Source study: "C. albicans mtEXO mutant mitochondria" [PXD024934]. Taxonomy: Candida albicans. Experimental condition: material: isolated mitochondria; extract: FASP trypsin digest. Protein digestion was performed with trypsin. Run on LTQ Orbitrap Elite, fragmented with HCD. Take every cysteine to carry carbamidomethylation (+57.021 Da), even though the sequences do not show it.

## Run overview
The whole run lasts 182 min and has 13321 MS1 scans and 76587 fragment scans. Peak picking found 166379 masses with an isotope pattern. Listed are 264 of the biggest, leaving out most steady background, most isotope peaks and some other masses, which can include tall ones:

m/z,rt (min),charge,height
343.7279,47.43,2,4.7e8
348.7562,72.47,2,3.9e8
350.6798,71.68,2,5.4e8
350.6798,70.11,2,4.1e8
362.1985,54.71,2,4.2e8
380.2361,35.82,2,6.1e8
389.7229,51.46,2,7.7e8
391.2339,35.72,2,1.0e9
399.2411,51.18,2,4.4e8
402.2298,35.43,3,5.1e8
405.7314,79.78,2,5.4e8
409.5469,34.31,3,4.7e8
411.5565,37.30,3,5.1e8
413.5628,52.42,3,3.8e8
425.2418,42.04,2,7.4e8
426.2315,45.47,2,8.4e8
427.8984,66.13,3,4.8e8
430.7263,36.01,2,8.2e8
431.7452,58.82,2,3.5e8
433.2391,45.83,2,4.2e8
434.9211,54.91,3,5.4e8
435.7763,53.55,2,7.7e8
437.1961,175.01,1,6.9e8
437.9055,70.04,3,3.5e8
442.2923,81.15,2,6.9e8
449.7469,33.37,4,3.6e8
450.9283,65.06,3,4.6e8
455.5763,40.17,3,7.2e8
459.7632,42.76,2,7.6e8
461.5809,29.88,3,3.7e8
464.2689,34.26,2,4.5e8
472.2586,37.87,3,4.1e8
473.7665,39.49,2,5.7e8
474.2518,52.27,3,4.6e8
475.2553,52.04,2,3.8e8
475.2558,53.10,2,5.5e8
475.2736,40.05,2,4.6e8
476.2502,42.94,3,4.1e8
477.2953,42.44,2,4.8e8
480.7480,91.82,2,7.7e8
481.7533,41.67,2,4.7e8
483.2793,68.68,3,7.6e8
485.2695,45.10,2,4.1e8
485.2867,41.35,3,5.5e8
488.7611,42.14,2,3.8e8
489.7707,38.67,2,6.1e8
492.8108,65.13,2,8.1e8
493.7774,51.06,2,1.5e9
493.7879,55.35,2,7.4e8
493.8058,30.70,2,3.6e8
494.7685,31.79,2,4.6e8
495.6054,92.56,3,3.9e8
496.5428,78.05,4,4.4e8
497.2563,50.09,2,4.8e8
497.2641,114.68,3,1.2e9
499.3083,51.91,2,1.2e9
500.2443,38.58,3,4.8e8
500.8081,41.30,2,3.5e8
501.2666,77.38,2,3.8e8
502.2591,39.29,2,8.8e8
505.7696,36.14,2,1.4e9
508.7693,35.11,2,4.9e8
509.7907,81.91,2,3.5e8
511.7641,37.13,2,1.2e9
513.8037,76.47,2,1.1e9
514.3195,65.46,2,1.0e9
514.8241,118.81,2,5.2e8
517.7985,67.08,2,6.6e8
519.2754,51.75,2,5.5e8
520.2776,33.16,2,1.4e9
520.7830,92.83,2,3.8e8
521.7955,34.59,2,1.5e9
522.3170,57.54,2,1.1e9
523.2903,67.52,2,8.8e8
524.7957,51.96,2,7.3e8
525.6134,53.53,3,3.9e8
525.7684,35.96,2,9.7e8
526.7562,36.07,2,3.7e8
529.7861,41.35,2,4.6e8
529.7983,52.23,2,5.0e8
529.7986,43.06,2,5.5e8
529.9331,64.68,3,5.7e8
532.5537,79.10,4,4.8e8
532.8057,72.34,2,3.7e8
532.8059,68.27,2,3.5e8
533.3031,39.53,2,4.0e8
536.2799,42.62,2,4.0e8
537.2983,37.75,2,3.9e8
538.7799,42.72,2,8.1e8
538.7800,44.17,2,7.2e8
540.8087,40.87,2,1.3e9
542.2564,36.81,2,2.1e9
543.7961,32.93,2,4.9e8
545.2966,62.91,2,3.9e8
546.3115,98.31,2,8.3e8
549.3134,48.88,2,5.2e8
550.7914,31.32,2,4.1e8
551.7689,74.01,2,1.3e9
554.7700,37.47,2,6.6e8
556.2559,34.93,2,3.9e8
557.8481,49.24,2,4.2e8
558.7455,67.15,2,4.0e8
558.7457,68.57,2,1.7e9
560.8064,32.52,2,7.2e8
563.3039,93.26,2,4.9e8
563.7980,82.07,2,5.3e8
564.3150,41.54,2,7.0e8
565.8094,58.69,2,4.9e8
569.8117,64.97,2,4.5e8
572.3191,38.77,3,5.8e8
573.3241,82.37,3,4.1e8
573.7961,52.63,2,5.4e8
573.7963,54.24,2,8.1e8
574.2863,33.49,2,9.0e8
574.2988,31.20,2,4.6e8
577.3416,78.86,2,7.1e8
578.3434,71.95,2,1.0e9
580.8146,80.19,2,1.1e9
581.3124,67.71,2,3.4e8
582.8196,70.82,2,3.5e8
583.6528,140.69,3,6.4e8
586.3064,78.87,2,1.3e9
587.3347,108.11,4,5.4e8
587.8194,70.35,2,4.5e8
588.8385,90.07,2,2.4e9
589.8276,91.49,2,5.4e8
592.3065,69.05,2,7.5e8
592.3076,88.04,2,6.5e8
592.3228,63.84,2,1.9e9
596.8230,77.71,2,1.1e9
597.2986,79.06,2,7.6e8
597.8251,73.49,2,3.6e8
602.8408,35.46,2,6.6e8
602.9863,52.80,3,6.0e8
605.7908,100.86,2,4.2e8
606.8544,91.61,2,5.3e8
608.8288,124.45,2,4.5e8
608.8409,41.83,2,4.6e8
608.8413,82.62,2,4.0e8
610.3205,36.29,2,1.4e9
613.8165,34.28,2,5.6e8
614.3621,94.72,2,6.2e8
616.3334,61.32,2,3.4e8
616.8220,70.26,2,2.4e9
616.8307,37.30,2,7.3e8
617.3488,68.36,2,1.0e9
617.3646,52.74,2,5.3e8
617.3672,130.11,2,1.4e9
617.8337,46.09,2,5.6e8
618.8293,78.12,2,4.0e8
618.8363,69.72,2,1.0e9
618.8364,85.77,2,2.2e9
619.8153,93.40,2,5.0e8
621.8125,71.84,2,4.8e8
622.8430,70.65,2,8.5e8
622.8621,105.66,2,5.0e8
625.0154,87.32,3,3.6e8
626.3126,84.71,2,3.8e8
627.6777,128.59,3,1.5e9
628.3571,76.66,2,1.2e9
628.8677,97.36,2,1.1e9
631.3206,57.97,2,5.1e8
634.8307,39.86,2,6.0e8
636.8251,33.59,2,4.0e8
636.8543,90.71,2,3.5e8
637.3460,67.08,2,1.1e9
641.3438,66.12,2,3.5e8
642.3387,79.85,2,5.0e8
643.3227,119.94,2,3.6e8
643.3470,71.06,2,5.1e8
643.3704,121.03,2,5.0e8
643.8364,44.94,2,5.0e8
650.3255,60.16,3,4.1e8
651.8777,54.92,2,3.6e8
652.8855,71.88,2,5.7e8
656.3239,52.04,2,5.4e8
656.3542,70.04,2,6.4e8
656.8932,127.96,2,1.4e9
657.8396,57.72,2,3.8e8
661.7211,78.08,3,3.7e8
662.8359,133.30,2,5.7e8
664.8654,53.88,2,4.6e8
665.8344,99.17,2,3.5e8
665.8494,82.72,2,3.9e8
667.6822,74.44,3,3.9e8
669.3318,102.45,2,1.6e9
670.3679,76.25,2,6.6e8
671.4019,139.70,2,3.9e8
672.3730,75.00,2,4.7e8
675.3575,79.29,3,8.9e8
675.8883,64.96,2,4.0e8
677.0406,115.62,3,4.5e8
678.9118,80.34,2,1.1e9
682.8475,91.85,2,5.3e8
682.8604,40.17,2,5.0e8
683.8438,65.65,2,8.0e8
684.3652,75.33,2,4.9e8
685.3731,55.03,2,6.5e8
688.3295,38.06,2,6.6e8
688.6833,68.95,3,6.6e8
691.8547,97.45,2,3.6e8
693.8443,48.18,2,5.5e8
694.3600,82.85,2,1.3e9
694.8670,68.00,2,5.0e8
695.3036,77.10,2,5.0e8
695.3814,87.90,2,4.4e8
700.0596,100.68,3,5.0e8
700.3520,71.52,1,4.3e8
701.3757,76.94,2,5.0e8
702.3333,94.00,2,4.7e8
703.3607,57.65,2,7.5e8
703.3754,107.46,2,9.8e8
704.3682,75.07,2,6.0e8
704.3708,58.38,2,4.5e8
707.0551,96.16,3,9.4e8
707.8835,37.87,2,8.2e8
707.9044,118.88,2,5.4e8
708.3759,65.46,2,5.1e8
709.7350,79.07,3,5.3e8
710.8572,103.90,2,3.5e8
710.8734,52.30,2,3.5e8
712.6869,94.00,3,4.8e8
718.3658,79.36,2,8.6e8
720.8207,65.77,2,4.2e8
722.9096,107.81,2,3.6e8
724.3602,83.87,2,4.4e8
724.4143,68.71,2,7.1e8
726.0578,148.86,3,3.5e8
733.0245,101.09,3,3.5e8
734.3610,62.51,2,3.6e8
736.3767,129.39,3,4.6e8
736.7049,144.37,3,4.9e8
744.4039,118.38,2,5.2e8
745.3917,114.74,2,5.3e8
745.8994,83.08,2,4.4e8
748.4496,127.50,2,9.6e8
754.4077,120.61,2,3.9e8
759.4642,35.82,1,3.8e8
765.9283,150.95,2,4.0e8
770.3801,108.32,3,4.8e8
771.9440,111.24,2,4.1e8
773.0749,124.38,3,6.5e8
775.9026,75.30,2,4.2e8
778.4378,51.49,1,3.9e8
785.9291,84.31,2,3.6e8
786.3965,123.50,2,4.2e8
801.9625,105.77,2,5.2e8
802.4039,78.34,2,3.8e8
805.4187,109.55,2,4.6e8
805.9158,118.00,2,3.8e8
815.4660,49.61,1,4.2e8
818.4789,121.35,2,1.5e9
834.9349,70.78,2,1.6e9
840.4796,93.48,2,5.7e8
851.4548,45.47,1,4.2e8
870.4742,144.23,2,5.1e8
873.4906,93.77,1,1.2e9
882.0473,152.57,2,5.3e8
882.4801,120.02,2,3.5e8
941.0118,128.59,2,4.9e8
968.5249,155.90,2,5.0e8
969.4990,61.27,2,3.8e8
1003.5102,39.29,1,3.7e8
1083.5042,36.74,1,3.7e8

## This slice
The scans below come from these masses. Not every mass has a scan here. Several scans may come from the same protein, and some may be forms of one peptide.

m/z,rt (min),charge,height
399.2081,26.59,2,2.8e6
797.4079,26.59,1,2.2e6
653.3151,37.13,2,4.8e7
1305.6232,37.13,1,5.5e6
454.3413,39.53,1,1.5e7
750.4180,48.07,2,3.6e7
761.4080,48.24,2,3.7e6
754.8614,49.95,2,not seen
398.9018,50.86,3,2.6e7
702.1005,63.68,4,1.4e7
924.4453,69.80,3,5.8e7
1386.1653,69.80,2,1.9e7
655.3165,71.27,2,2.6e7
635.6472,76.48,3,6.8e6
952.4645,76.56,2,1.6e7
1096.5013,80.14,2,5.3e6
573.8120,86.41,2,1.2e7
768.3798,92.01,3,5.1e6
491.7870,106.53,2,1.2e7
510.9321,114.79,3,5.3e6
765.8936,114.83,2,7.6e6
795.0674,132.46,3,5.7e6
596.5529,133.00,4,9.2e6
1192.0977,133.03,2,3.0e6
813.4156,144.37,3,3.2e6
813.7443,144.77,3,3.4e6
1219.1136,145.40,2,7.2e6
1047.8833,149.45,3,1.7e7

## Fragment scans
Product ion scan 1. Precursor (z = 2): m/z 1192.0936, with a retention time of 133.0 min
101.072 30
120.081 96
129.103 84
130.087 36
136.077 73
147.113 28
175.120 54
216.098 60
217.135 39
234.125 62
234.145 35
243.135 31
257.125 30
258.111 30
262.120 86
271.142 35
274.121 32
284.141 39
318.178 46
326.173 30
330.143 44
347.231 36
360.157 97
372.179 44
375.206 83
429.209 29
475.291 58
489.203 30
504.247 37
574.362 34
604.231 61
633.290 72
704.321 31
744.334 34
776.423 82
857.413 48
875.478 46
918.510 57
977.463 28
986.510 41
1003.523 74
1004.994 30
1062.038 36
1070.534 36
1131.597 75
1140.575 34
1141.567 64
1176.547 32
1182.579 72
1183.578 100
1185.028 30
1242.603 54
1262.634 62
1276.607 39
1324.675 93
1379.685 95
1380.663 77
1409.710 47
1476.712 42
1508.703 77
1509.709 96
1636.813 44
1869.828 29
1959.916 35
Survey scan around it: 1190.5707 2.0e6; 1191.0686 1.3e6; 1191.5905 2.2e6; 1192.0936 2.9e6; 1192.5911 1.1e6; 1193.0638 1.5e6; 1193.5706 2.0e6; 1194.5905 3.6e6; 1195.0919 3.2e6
Marked peaks:
175.12,y1 +R
744.33,y5
857.41,y6 +L
1070.53,y8 +NV
1141.57,y9 +A
1242.60,y10 +T
1379.69,y11 +H
1508.70,y12 +E
1636.81,y13 +K
262.12,b2 +NF
375.21,b3 +L
504.25,b4 +E
633.29,b5 +E
1003.52,b8 +LKE
1140.58,b9 +H
234.13,a2
1182.58,precursor-18(2+)
372.18,int. LEE
120.08,imm. F
136.08,imm. Y
1509.71,y12 13C
Suggested sequence: NFLEELKEHTANVLYENYR as its M+1 isotope (secure, 99%)

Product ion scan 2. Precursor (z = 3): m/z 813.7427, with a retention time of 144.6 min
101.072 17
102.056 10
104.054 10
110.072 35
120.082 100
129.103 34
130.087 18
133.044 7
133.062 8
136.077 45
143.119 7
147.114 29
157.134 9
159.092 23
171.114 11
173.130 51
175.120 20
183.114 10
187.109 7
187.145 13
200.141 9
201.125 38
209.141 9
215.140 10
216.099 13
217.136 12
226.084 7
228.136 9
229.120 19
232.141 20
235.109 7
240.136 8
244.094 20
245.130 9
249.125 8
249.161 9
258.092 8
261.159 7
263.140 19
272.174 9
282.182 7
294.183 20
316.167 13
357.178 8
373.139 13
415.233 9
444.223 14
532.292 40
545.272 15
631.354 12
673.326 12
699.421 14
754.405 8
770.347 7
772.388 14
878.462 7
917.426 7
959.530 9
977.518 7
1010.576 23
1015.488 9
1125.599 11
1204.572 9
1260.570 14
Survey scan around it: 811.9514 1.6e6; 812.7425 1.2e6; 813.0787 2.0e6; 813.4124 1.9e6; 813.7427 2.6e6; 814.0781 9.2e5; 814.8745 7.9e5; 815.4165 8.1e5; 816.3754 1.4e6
Marked peaks:
175.12,y1 +R
232.14,y2 +G
444.22,y4 +PD
545.27,y5 +T
673.33,y6 +Q
772.39,y7 +V
1015.49,y9 +NE
1260.57,y12 +GST
201.13,b2 +SI
183.11,b2-18
173.13,a2
316.17,int. PFA
357.18,int. EVQ
415.23,int. PFAV
101.07,imm. Q
102.06,imm. E
120.08,imm. F
Suggested sequence: SIIDSFPFAVVGSTNEVQTPDGR as its M+3 isotope (probable, 90%)

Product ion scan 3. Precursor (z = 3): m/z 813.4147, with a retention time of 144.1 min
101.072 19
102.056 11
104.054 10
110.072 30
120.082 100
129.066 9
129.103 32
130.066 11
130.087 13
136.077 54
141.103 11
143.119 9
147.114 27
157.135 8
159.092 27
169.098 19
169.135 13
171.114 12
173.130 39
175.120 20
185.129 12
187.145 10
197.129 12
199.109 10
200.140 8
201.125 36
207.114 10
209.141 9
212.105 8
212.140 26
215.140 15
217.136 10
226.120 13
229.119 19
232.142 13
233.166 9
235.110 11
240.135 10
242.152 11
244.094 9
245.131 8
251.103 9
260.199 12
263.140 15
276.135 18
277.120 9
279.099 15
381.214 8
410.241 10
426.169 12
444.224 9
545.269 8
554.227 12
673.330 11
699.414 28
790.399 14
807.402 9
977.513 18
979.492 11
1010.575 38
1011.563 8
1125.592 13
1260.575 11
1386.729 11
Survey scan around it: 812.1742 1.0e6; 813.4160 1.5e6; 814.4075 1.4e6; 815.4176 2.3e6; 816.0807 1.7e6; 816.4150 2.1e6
Marked peaks:
175.12,y1 +R
232.14,y2 +G
444.22,y4 +PD
545.27,y5 +T
673.33,y6 +Q
1260.58,y12
201.13,b2 +SI
173.13,a2
101.07,imm. Q
102.06,imm. E
120.08,imm. F
Suggested sequence: SIIDSFPFAVVGSTNEVQTPDGR as its M+2 isotope (favoured, 75%)

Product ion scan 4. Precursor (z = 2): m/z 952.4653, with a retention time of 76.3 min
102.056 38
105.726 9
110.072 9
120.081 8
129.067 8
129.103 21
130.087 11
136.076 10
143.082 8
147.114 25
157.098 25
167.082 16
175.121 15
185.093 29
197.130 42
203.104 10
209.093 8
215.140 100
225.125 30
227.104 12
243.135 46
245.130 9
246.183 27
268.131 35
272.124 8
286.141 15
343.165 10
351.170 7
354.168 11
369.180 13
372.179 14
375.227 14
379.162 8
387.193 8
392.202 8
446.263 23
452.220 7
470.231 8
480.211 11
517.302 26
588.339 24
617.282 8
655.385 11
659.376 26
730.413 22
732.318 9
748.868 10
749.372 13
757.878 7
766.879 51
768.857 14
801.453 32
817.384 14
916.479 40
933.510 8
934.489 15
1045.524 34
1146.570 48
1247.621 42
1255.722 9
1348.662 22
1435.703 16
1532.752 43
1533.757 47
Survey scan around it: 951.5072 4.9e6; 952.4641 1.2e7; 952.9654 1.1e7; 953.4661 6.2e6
Marked peaks:
147.11,y1 +K
246.18,y2 +V
375.23,y3 +E
446.26,y4 +A
517.30,y5 +A
588.34,y6 +A
659.38,y7 +A
730.41,y8 +A
801.45,y9 +A
916.48,y10 +D
1045.52,y11 +E
1146.57,y12 +T
1247.62,y13 +T
1348.66,y14 +T
1435.70,y15 +S
1532.75,y16 +P
766.88,y16(2+)
243.14,b2 +EI
372.18,b3 +E
129.10,y1-18
130.09,y1-17
757.88,y16-18(2+)
225.13,b2-18
354.17,b3-18
102.06,a1
215.14,a2
143.08,int. AA
157.10,int. PS-28
167.08,int. PS-18
185.09,int. PS
203.10,int. TT
209.09,int. EP-18
227.10,int. EP
268.13,int. PST-18
272.12,int. AAE
286.14,int. PST
343.17,int. AAAE
387.19,int. PSTT
617.28,int. PSTTTE
1533.76,y16 13C
Suggested sequence: EIEPSTTTEDAAAAAAEVK (secure, 99%)

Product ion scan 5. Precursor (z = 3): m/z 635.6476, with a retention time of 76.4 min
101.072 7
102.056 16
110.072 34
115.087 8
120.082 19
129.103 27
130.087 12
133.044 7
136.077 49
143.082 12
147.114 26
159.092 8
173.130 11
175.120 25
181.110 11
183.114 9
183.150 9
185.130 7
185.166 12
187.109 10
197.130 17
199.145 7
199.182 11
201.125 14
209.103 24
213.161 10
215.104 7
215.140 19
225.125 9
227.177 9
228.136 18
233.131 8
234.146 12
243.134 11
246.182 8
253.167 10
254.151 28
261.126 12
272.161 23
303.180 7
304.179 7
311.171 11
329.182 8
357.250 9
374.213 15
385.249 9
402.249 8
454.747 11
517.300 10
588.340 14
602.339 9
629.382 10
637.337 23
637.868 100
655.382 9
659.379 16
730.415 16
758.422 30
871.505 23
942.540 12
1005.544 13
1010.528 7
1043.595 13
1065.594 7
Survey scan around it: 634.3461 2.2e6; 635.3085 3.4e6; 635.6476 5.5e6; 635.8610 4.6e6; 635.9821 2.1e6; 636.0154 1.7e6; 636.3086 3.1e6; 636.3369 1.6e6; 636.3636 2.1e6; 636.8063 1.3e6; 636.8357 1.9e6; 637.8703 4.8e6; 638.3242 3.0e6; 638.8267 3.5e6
Marked peaks:
147.11,y1 +K
246.18,y2 +V
517.30,y5 +AAE
588.34,y6 +A
659.38,y7 +A
730.42,y8 +A
243.13,b2 +EI
129.10,y1-18
130.09,y1-17
225.13,b2-18
102.06,a1
215.14,a2
Suggested sequence: EIEPSTTTEDAAAAAAEVK as its M+1 isotope (probable, 90%)

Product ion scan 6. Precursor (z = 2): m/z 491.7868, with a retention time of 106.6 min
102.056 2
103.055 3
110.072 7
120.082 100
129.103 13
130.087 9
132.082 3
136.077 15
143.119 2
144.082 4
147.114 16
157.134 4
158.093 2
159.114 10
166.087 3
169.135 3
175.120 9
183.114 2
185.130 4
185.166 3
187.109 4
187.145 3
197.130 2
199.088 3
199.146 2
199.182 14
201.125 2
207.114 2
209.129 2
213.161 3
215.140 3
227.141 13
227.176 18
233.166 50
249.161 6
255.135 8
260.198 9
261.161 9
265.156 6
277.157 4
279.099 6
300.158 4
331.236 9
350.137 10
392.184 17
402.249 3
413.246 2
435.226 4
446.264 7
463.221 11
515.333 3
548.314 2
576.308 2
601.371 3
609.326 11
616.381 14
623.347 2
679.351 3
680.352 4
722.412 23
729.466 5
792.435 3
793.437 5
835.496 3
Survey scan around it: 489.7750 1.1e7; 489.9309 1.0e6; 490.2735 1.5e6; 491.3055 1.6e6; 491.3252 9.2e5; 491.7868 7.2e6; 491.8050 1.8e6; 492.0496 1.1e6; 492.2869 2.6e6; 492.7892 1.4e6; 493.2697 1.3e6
Marked peaks:
147.11,y1 +K
260.20,y2 +L
331.24,y3 +A
446.26,y4 +D
609.33,y5 +Y
722.41,y6 +L
835.50,y7 +I
261.16,b2 +FI
129.10,y1-18
130.09,y1-17
233.17,a2
157.13,int. AL-28
185.13,int. AL
199.18,int. IL-28
227.18,int. IL
249.16,int. LY-28
277.16,int. LY
279.10,int. YD
300.16,int. DAL
350.14,int. YDA
392.18,int. LYD
463.22,int. LYDA
120.08,imm. F
136.08,imm. Y
Suggested sequence: FILYDALK (secure, 99%)

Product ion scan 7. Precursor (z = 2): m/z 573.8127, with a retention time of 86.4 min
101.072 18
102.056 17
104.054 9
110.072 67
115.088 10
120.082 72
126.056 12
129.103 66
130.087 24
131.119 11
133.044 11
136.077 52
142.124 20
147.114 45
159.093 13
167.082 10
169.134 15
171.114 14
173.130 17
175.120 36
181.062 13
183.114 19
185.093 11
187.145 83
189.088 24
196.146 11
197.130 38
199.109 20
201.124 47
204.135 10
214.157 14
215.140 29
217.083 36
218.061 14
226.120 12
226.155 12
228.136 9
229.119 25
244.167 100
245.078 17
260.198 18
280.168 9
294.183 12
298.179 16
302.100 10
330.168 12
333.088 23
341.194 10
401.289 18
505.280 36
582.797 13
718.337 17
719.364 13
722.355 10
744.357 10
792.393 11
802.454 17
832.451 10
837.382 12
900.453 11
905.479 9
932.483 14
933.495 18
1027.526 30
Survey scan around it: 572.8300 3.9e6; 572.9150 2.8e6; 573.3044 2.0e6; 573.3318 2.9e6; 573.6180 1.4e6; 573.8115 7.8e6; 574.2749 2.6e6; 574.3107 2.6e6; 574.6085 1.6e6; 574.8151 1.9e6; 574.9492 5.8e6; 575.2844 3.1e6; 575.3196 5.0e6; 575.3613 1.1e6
Marked peaks:
147.11,y1 +K
244.17,y2 +P
932.48,y8
215.14,b2 +LT
129.10,y1-18
130.09,y1-17
226.16,y2-18
197.13,b2-18
298.18,b3-18
187.15,a2
330.17,int. TID
104.05,imm. M
Suggested sequence: LTTIDIMDPK (probable, 90%)

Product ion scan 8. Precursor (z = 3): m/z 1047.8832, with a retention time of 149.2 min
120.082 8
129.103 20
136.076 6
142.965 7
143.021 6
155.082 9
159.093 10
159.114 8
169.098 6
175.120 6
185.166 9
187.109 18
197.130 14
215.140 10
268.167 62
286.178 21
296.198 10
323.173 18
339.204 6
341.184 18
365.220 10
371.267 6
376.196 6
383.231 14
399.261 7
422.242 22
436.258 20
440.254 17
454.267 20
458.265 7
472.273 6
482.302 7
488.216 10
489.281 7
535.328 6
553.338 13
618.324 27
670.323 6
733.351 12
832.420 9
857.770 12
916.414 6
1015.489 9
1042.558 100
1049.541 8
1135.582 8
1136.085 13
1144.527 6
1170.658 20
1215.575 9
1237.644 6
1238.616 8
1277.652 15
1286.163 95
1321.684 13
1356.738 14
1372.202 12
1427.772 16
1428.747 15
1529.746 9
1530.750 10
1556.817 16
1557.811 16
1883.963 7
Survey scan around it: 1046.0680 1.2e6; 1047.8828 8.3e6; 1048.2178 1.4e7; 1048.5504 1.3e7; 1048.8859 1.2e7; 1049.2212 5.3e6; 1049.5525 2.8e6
Marked peaks:
175.12,y1 +R
376.20,y3 +NS
489.28,y4 +I
618.32,y5 +E
733.35,y6 +D
832.42,y7 +V
1042.56,y9 +PI
1170.66,y10 +K
1356.74,y11 +W
1427.77,y12 +A
1556.82,y13 +E
1883.96,y16 +NNV
1135.58,y20(2+)
1286.16,y23(2+) +PGF
1321.68,y24(2+) +A
1372.20,y25(2+) +T
1428.75,y26(2+) +I
187.11,b2 +VS
286.18,b3 +V
399.26,b4 +I
1277.65,y23-17(2+)
169.10,b2-18
268.17,b3-18
482.30,b5-18
553.34,b6-18
159.11,a2
371.27,a4
155.08,int. PG
197.13,int. IT-18
215.14,int. IT
383.23,int. ITAP
488.22,int. PGFGE
120.08,imm. F
159.09,imm. W
1136.09,y20(2+) 13C
1557.81,y13 13C
Suggested sequence: VSVITAPGFGESINNVEAWKPIVDEINSR (secure, 99%)

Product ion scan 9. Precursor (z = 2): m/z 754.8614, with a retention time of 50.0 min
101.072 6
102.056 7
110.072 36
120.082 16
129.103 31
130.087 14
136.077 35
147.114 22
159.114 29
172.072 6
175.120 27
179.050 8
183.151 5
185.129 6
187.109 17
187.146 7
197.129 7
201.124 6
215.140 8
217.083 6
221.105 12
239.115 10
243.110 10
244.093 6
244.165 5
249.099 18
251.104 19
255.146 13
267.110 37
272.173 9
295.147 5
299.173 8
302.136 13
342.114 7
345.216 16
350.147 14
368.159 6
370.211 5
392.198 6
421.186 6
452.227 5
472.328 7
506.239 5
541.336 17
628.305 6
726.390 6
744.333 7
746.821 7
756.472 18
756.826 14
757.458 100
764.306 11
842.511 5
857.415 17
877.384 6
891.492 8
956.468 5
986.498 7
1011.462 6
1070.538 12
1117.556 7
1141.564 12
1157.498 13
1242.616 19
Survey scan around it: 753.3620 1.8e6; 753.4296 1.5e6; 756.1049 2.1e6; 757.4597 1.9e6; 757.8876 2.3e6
Marked peaks:
175.12,y1 +R
452.23,y3 +NY
744.33,y5 +YE
857.42,y6 +L
1070.54,y8 +NV
1141.56,y9 +A
1242.62,y10 +T
267.11,b2 +EH
368.16,b3 +T
249.10,b2-18
350.15,b3-18
421.19,b4-18
102.06,a1
239.12,a2
110.07,imm. H
136.08,imm. Y
Suggested sequence: EHTANVLYENYR (secure, 99%)

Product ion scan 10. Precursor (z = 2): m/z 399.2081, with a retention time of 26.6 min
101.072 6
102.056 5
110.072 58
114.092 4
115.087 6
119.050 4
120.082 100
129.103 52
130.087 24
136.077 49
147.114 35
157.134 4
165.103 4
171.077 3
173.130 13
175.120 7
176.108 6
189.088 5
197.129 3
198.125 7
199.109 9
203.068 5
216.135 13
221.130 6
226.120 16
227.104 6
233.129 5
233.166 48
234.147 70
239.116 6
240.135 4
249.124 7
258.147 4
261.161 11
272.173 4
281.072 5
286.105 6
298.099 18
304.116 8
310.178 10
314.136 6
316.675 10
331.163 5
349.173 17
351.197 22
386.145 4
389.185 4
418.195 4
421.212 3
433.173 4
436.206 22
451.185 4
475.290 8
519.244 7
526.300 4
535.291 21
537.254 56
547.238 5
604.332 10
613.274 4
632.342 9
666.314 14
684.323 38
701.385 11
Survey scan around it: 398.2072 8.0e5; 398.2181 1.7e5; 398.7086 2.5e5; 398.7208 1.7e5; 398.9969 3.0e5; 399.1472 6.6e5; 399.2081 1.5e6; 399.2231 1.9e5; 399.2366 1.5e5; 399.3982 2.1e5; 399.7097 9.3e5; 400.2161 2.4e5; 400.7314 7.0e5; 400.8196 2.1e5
Marked peaks:
147.11,y1 +K
234.15,y2 +S
349.17,y3 +D
436.21,y4 +S
537.25,y5 +T
684.32,y6 +F
261.16,b2 +IF
129.10,y1-18
130.09,y1-17
216.14,y2-18
331.16,y3-18
418.20,y4-18
519.24,y5-18
666.31,y6-18
233.17,a2
171.08,int. TS-18
189.09,int. TS
203.07,int. SD
221.13,int. FT-28
249.12,int. FT
286.11,int. TSD-18
304.12,int. TSD
451.19,int. FTSD
120.08,imm. F
Suggested sequence: IFTSDSK (secure, 99%)

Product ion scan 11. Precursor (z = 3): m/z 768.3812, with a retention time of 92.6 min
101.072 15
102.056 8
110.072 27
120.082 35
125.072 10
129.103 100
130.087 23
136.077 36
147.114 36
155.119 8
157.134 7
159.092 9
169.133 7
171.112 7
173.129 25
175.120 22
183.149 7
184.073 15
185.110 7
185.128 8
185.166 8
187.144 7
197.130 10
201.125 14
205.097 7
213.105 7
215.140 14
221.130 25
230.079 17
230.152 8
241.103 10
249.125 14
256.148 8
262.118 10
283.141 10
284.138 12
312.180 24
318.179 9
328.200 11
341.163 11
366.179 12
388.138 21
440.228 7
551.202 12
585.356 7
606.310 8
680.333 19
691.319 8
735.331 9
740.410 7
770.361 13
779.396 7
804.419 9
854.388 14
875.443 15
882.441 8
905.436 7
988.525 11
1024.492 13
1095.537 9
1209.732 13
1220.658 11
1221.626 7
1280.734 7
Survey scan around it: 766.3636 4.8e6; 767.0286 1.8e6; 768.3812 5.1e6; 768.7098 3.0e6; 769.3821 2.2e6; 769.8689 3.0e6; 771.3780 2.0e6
Marked peaks:
147.11,y1 +K
197.13,y3(2+) +FV
129.10,y1-18
130.09,y1-17
102.06,imm. E
110.07,imm. H
120.08,imm. F
136.08,imm. Y
159.09,imm. W
Suggested sequence: KYPWGVIEVDNENHNDFVK (uncertain, 60%)

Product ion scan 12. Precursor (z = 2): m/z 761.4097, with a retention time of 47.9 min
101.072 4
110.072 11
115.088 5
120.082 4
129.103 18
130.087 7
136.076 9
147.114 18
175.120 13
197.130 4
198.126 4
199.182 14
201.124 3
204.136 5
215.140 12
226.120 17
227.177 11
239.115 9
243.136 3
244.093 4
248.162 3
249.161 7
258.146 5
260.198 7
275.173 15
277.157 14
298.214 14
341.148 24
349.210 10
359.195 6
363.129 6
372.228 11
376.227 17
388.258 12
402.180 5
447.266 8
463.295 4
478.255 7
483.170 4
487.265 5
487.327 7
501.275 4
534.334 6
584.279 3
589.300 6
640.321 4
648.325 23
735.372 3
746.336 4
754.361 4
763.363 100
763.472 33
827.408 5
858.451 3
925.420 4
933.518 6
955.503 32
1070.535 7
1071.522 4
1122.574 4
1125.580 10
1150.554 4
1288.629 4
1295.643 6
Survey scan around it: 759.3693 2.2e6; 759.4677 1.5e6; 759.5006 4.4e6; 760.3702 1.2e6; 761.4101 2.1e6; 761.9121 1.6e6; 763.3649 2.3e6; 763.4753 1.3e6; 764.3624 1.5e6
Marked peaks:
147.11,y1 +K
275.17,y2 +Q
372.23,y3 +P
933.52,y9
1070.54,y10 +D[Cation:Na]
1295.64,y12 +PQ
648.33,y12(2+)
227.18,b2 +LL
589.30,b5 +PQD[Cation:Na]
129.10,y1-18
130.09,y1-17
258.15,y2-17
199.18,a2
101.07,imm. Q
Suggested sequence: LLPQDPPAQPAPQK with a sodium ion in place of a proton (+21.982 Da) (unlocalised) (uncertain, 40%)

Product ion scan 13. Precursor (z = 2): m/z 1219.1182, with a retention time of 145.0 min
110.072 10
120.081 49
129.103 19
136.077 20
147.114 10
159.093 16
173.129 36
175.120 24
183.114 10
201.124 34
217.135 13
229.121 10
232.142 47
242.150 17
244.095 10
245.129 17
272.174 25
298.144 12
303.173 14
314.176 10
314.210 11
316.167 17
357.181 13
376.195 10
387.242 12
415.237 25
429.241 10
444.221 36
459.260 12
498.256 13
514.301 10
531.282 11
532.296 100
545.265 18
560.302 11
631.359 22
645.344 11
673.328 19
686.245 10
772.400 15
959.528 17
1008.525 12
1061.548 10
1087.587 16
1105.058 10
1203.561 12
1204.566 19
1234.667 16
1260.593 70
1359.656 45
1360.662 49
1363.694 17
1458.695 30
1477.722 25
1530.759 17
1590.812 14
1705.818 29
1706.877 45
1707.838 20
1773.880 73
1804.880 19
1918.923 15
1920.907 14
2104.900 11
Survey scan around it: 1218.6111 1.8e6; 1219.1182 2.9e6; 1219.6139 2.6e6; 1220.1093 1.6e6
Marked peaks:
175.12,y1 +R
232.14,y2 +G
444.22,y4 +PD
545.27,y5 +T
673.33,y6 +Q
772.40,y7 +V
1203.56,y11
1260.59,y12 +G
1359.66,y13 +V
1773.88,y17
201.12,b2 +SI
314.21,b3 +I
429.24,b4 +D
183.11,b2-18
498.26,b5-18
173.13,a2
217.14,int. FP-28
229.12,int. ID
244.10,int. NE
245.13,int. FP
316.17,int. PFA
357.18,int. EVQ
415.24,int. PFAV
514.30,int. PFAVV
120.08,imm. F
1204.57,y11 13C
1360.66,y13 13C
Suggested sequence: SIIDSFPFAVVGSTNEVQTPDGR as its M+1 isotope (secure, 99%)

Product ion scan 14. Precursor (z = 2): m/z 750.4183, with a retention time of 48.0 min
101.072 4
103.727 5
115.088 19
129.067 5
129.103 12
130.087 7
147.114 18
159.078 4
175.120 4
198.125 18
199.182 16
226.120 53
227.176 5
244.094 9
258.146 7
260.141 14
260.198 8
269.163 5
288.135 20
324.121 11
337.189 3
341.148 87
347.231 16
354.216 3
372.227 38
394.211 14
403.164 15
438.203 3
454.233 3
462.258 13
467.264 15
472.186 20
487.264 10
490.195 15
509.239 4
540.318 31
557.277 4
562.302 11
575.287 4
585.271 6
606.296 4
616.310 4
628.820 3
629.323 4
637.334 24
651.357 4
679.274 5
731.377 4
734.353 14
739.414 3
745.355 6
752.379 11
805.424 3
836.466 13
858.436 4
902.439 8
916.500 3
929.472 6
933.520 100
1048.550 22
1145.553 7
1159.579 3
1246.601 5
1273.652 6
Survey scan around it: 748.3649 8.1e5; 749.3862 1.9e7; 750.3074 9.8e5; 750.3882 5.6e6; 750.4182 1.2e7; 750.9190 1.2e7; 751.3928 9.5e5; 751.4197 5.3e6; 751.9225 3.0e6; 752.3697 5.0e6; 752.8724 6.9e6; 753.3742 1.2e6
Marked peaks:
147.11,y1 +K
372.23,y3 +PQ
540.32,y5 +PA
739.41,y7 +AQ
836.47,y8 +P
933.52,y9 +P
467.26,y9(2+)
1048.55,y10 +D
1273.65,y12 +PQ
637.33,y12(2+)
227.18,b2 +LL
129.10,y1-18
130.09,y1-17
258.15,y2-17
354.22,y3-18
916.50,y9-17
1159.58,y11-17
628.82,y12-17(2+)
199.18,a2
341.15,int. PQD
394.21,int. PPAQ
438.20,int. PQDP
454.23,int. LPQD
562.30,int. PPAQPA
606.30,int. PQDPPA
101.07,imm. Q
629.32,y12-17(2+) 13C
Suggested sequence: LLPQDPPAQPAPQK (secure, 99%)

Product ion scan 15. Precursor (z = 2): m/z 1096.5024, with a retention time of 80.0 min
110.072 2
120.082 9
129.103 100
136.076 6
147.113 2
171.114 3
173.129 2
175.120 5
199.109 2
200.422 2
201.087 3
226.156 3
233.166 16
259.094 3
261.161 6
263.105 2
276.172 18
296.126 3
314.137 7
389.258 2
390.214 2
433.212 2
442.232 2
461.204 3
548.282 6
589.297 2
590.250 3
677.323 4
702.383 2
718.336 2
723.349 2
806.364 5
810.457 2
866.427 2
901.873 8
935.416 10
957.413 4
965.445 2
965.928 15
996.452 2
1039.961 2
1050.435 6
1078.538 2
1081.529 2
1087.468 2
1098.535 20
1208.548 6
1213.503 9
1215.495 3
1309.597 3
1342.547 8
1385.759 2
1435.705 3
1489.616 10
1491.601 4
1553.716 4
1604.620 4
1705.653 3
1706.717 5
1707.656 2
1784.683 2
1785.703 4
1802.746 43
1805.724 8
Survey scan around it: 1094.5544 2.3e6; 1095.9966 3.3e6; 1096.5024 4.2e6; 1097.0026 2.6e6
Marked peaks:
175.12,y1 +R
390.21,y3 +NT
548.28,y5 +SA
677.32,y6 +E
806.36,y7 +E
935.42,y8 +E
1050.44,y9 +D
1213.50,y10 +Y
1342.55,y11 +E
1489.62,y12 +F
1604.62,y13 +D
1802.75,y15 +PT
901.87,y15(2+)
965.93,y16(2+) +K
261.16,b2 +IF
389.26,b3 +K
702.38,b6 +PTD
1785.70,y15-17
957.41,y16-17(2+)
233.17,a2
1087.47,precursor-17(2+)
171.11,int. PT-28
199.11,int. PT
226.16,int. KP
259.09,int. EE
263.11,int. DF
276.17,int. FK
296.13,int. PTD-18
314.14,int. PTD
442.23,int. KPTD
461.20,int. PTDF
590.25,int. PTDFE
120.08,imm. F
136.08,imm. Y
Suggested sequence: IFKPTDFEYDEEESANTR as its M+1 isotope (secure, 99%)

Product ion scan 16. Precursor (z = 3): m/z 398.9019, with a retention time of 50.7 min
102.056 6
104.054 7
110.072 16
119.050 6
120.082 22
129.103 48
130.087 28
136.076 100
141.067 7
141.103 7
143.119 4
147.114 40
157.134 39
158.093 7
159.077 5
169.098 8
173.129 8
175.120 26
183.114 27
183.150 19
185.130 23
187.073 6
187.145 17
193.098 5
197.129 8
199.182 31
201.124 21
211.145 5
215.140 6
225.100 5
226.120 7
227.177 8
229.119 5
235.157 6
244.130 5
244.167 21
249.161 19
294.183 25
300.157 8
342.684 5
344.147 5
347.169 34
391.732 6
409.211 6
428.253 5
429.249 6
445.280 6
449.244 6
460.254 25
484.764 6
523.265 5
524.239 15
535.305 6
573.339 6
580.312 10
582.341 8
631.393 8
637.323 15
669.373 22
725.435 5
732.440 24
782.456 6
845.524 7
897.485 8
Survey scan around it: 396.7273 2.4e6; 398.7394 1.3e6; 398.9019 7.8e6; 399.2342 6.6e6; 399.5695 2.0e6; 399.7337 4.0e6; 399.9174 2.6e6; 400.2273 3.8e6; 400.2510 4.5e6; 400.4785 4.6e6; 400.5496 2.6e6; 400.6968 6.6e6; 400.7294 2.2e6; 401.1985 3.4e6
Marked peaks:
147.11,y1 +K
445.28,y4 +QGI
582.34,y5 +H
669.37,y6 +S
782.46,y7 +I
391.73,y7(2+)
897.49,y8 +D
449.24,y8(2+)
484.76,y9(2+) +A
227.18,b2 +IL
129.10,y1-18
130.09,y1-17
428.25,y4-17
199.18,a2
300.16,int. LAD
110.07,imm. H
Suggested sequence: ILADISHQGIK (secure, 99%)

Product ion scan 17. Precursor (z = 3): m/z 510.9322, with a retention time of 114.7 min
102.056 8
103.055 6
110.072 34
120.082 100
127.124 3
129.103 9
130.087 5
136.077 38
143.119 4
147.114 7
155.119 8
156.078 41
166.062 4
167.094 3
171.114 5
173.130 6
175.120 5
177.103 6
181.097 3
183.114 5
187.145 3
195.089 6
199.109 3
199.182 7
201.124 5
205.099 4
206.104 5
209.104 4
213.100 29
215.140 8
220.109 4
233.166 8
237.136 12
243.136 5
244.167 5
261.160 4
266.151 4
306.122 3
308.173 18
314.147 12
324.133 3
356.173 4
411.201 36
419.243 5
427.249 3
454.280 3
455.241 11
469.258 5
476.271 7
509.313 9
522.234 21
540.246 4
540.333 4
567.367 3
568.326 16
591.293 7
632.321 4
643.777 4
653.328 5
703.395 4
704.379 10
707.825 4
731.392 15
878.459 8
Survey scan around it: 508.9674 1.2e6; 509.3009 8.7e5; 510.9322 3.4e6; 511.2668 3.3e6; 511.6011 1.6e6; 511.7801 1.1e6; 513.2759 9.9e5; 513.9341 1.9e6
Marked peaks:
156.08,y1 +H
213.10,y2 +G
314.15,y3 +T
411.20,y4 +P
206.10,y4(2+)
540.25,y5 +E
653.33,y6 +I
237.14,b2 +VH
308.17,b3 +A
455.24,b4 +F
568.33,b5 +L
731.39,b6 +Y
878.46,b7 +F
195.09,y2-18
522.23,y5-18
427.25,a4
540.33,a5
703.40,a6
171.11,int. PT-28
181.10,int. PT-18
199.11,int. PT
209.10,int. HA
215.14,int. IE-28
233.17,int. FL-28
243.14,int. IE
261.16,int. FL
356.17,int. HAF
469.26,int. HAFL
102.06,imm. E
110.07,imm. H
120.08,imm. F
136.08,imm. Y
Suggested sequence: VHAFLYFIEPTGH (secure, 99%)

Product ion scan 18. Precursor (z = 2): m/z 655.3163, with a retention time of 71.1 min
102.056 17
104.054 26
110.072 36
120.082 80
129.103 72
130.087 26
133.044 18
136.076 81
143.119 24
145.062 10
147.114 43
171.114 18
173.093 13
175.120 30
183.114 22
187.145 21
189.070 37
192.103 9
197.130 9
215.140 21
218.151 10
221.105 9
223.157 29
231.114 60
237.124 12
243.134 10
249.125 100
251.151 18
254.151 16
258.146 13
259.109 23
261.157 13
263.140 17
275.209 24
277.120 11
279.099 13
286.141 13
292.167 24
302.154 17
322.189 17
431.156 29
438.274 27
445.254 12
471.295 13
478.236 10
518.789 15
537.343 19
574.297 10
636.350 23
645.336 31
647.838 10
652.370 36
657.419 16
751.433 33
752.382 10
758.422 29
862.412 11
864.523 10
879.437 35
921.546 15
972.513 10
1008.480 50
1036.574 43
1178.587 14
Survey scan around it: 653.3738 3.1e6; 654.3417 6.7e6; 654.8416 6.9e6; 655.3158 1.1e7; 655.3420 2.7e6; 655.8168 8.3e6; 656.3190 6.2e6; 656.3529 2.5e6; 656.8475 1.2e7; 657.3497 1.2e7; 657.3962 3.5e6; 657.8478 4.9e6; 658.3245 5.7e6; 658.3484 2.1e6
Marked peaks:
175.12,y1 +R
322.19,y2 +F
636.35,y5 +NTV
879.44,y7 +QD
1008.48,y8 +E
1178.59,y10 +GI
189.07,b2 +MG
302.15,b3 +I
862.41,y7-17
102.06,imm. E
104.05,imm. M
120.08,imm. F
Suggested sequence: MGIEQDNTVFR (secure, 99%)
Further peaks fit a co-eluting peptide: ATYDVIAEGNVR, 2+, precursor 654.34. Ions: b2 173.09, y4 445.25, y5 574.30, y6 645.34, y7 758.42, y9 972.51

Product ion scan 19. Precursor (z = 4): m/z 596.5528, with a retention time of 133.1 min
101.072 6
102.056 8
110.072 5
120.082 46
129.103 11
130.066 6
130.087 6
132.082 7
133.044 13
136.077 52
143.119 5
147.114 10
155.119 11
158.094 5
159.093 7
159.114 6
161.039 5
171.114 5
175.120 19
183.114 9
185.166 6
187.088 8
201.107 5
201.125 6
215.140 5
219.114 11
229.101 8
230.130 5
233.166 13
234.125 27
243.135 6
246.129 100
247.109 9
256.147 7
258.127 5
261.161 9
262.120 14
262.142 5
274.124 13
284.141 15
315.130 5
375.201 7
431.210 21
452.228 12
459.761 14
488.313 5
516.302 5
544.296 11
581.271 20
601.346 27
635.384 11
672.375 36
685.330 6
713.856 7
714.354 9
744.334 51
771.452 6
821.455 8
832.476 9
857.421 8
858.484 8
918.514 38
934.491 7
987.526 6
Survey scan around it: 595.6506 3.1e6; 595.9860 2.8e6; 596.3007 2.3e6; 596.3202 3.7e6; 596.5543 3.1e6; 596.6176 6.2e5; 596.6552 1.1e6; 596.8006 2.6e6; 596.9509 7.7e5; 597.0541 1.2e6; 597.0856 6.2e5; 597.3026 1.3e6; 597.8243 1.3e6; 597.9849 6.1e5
Marked peaks:
175.12,y1 +R
452.23,y3 +NY
581.27,y4 +E
744.33,y5 +Y
857.42,y6 +L
262.12,b2 +NF
375.20,b3 +L
713.86,b12(2+)
158.09,y1-17
234.13,a2
102.06,imm. E
110.07,imm. H
120.08,imm. F
136.08,imm. Y
714.35,b12(2+) 13C
Suggested sequence: NFLEELKEHTANVLYENYR as its M+1 isotope (probable, 90%)

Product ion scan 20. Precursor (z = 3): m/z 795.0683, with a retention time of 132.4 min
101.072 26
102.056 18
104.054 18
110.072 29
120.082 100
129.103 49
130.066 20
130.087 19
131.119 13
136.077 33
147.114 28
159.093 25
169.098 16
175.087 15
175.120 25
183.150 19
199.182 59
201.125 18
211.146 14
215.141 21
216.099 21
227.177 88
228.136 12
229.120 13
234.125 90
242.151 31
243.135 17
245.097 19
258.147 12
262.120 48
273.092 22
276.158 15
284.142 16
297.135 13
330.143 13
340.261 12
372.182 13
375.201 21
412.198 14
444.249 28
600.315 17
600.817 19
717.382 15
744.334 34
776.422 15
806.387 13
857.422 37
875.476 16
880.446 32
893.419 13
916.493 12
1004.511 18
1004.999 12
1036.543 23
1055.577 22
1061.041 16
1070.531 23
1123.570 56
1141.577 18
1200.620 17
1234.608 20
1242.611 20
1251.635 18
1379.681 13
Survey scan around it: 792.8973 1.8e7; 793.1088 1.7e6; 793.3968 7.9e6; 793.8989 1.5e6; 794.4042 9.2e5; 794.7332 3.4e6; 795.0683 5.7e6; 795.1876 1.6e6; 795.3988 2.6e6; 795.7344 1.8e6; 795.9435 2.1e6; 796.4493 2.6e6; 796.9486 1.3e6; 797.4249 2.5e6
Marked peaks:
175.12,y1 +R
744.33,y5
857.42,y6 +L
1070.53,y8 +NV
1141.58,y9 +A
1242.61,y10 +T
1379.68,y11 +H
1004.51,y16(2+)
1061.04,y17(2+) +L
262.12,b2 +NF
375.20,b3 +L
1123.57,y9-18
245.10,b2-17
234.13,a2
102.06,imm. E
110.07,imm. H
120.08,imm. F
136.08,imm. Y
Suggested sequence: NFLEELKEHTANVLYENYR as its M+1 isotope (secure, 99%)

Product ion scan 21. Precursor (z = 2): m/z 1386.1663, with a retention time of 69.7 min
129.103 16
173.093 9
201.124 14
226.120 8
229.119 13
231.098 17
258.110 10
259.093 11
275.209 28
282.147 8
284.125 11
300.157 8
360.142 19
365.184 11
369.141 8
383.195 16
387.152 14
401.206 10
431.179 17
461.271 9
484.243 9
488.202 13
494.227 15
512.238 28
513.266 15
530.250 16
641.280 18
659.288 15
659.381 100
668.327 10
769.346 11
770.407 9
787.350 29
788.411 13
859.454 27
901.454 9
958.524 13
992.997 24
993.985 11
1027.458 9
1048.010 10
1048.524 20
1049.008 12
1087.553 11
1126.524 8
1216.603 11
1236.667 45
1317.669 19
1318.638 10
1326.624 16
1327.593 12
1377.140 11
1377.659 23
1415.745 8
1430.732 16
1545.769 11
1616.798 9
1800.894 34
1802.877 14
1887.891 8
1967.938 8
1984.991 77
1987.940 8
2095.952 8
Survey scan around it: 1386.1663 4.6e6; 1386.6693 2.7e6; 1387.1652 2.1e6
Marked peaks:
275.21,y2 +KK
461.27,y4 +AD
659.38,y6 +PT
788.41,y7 +E
859.45,y8 +A
958.52,y9 +V
1087.55,y10 +E
1216.60,y11 +E
1317.67,y12 +T
1430.73,y13 +I
1545.77,y14 +D
1616.80,y15 +A
1800.89,y17 +PS
1887.89,y18 +S
1984.99,y19 +P
993.00,y19(2+)
229.12,b2 +EV
300.16,b3 +A
401.21,b4 +T
530.25,b5 +E
659.29,b6 +E
787.35,b7 +Q
129.10,y1-18
770.41,y7-18
1967.94,y19-17
1048.01,y20-18(2+)
1048.52,y20-17(2+)
282.15,b3-18
383.20,b4-18
512.24,b5-18
641.28,b6-18
769.35,b7-18
2095.95,b20-17
201.12,a2
1377.14,precursor-18(2+)
1377.66,precursor-17(2+)
173.09,int. AT
226.12,int. QP
231.10,int. TE
258.11,int. EQ
259.09,int. EE
360.14,int. TEE
369.14,int. EEQ-18
387.15,int. EEQ
431.18,int. ATEE
484.24,int. PSADI
488.20,int. TEEQ
513.27,int. PTADK
Suggested sequence: EVATEEQPSPSADITEEVAEPTADKK (secure, 99%)

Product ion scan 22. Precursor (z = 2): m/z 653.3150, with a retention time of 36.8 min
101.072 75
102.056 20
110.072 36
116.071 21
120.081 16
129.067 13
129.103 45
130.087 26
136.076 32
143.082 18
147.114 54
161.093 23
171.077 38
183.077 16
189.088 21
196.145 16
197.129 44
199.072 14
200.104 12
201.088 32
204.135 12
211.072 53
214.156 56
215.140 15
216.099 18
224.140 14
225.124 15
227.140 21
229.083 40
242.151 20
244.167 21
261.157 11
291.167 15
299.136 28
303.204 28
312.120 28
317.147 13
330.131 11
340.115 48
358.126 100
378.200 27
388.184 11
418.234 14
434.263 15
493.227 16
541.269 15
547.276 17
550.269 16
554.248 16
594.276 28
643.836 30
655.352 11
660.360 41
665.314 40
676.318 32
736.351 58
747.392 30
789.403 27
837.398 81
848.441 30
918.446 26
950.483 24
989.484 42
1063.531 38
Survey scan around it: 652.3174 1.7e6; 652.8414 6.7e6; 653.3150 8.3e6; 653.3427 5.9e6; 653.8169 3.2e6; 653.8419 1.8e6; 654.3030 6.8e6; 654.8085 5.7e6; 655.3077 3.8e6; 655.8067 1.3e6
Marked peaks:
147.11,y1 +K
303.20,y3 +GV
418.23,y4 +D
547.28,y5 +E
676.32,y6 +E
789.40,y7 +I
918.45,y8 +E
989.48,y9 +A
189.09,b2 +ST
317.15,b3 +Q
388.18,b4 +A
129.10,y1-18
130.09,y1-17
550.27,y10-18(2+)
171.08,b2-18
299.14,b3-18
161.09,a2
101.07,imm. Q
102.06,imm. E
Suggested sequence: STQAEIEEDGVK (secure, 99%)
Further peaks fit a co-eluting peptide: QLSQTSPESSIK, 2+, precursor 652.84. Ions: b2 242.15, y4 434.26, y6 660.36, y7 747.39, y8 848.44, y10 1063.53

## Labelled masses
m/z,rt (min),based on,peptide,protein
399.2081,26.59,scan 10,IFTSDSK,Uncharacterized protein (A0A8H6C2Q4)
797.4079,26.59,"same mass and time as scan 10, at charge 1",IFTSDSK,Uncharacterized protein (A0A8H6C2Q4)
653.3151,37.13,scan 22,STQAEIEEDGVK,CDC3
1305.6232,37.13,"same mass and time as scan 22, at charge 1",STQAEIEEDGVK,CDC3
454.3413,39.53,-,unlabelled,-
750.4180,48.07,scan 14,LLPQDPPAQPAPQK,CDC3
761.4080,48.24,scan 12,LLPQDPPAQPAPQK + a sodium ion in place of a proton (+21.982 Da) (site open) (only a guess),"CDC3, if the peptide is right"
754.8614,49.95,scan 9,EHTANVLYENYR,CDC3
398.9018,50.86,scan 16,ILADISHQGIK,CDC3
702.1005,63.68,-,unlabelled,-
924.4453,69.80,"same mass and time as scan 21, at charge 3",EVATEEQPSPSADITEEVAEPTADKK,Uncharacterized protein (A0A8H6C2Q4)
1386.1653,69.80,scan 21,EVATEEQPSPSADITEEVAEPTADKK,Uncharacterized protein (A0A8H6C2Q4)
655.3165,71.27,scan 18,MGIEQDNTVFR,CDC3
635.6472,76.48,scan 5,EIEPSTTTEDAAAAAAEVK as its M+1 isotope,Uncharacterized protein (A0A8H6C2Q4)
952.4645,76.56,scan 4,EIEPSTTTEDAAAAAAEVK,Uncharacterized protein (A0A8H6C2Q4)
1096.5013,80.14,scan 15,IFKPTDFEYDEEESANTR as its M+1 isotope,CDC3
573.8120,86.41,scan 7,LTTIDIMDPK,Glutaredoxin-like protein (A0A1D8PJN7)
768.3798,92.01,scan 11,KYPWGVIEVDNENHNDFVK (uncertain),"CDC3, if the peptide is right"
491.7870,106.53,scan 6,FILYDALK,Glutaredoxin-like protein (A0A1D8PJN7)
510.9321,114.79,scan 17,VHAFLYFIEPTGH,CDC3
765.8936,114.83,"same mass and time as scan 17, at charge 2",VHAFLYFIEPTGH,CDC3
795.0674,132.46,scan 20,NFLEELKEHTANVLYENYR as its M+1 isotope,CDC3
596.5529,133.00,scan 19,NFLEELKEHTANVLYENYR as its M+1 isotope,CDC3
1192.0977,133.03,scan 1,NFLEELKEHTANVLYENYR as its M+1 isotope,CDC3
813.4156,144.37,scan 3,SIIDSFPFAVVGSTNEVQTPDGR as its M+2 isotope (uncertain),"CDC3, if the peptide is right"
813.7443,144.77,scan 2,SIIDSFPFAVVGSTNEVQTPDGR as its M+3 isotope,CDC3
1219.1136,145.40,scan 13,SIIDSFPFAVVGSTNEVQTPDGR as its M+1 isotope,CDC3
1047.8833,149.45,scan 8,VSVITAPGFGESINNVEAWKPIVDEINSR,CDC3

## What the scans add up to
- Scans 1, 2, 8, 9, 13, 14, 15, 16, 17, 18, 19, 20 and 22: 10 peptides of Cell division control protein 3 (CDC3, P39826). These scans cover residues 84-95, 98-126, 147-159, 200-251, 283-301, 308-318 and 396-409 of its 416 residues. Scans 3, 11 and 12 may belong here too.
- Scans 4, 5, 10 and 21: 3 peptides of Uncharacterized protein (FOB64_001946, A0A8H6C2Q4). These scans cover residues 13-19, 34-52 and 106-131 of its 190 residues.
- Scans 6 and 7: 2 peptides of Glutaredoxin-like protein (CAALFM_C303200CA, A0A1D8PJN7). These scans cover residues 8-15 and 26-35 of its 78 residues.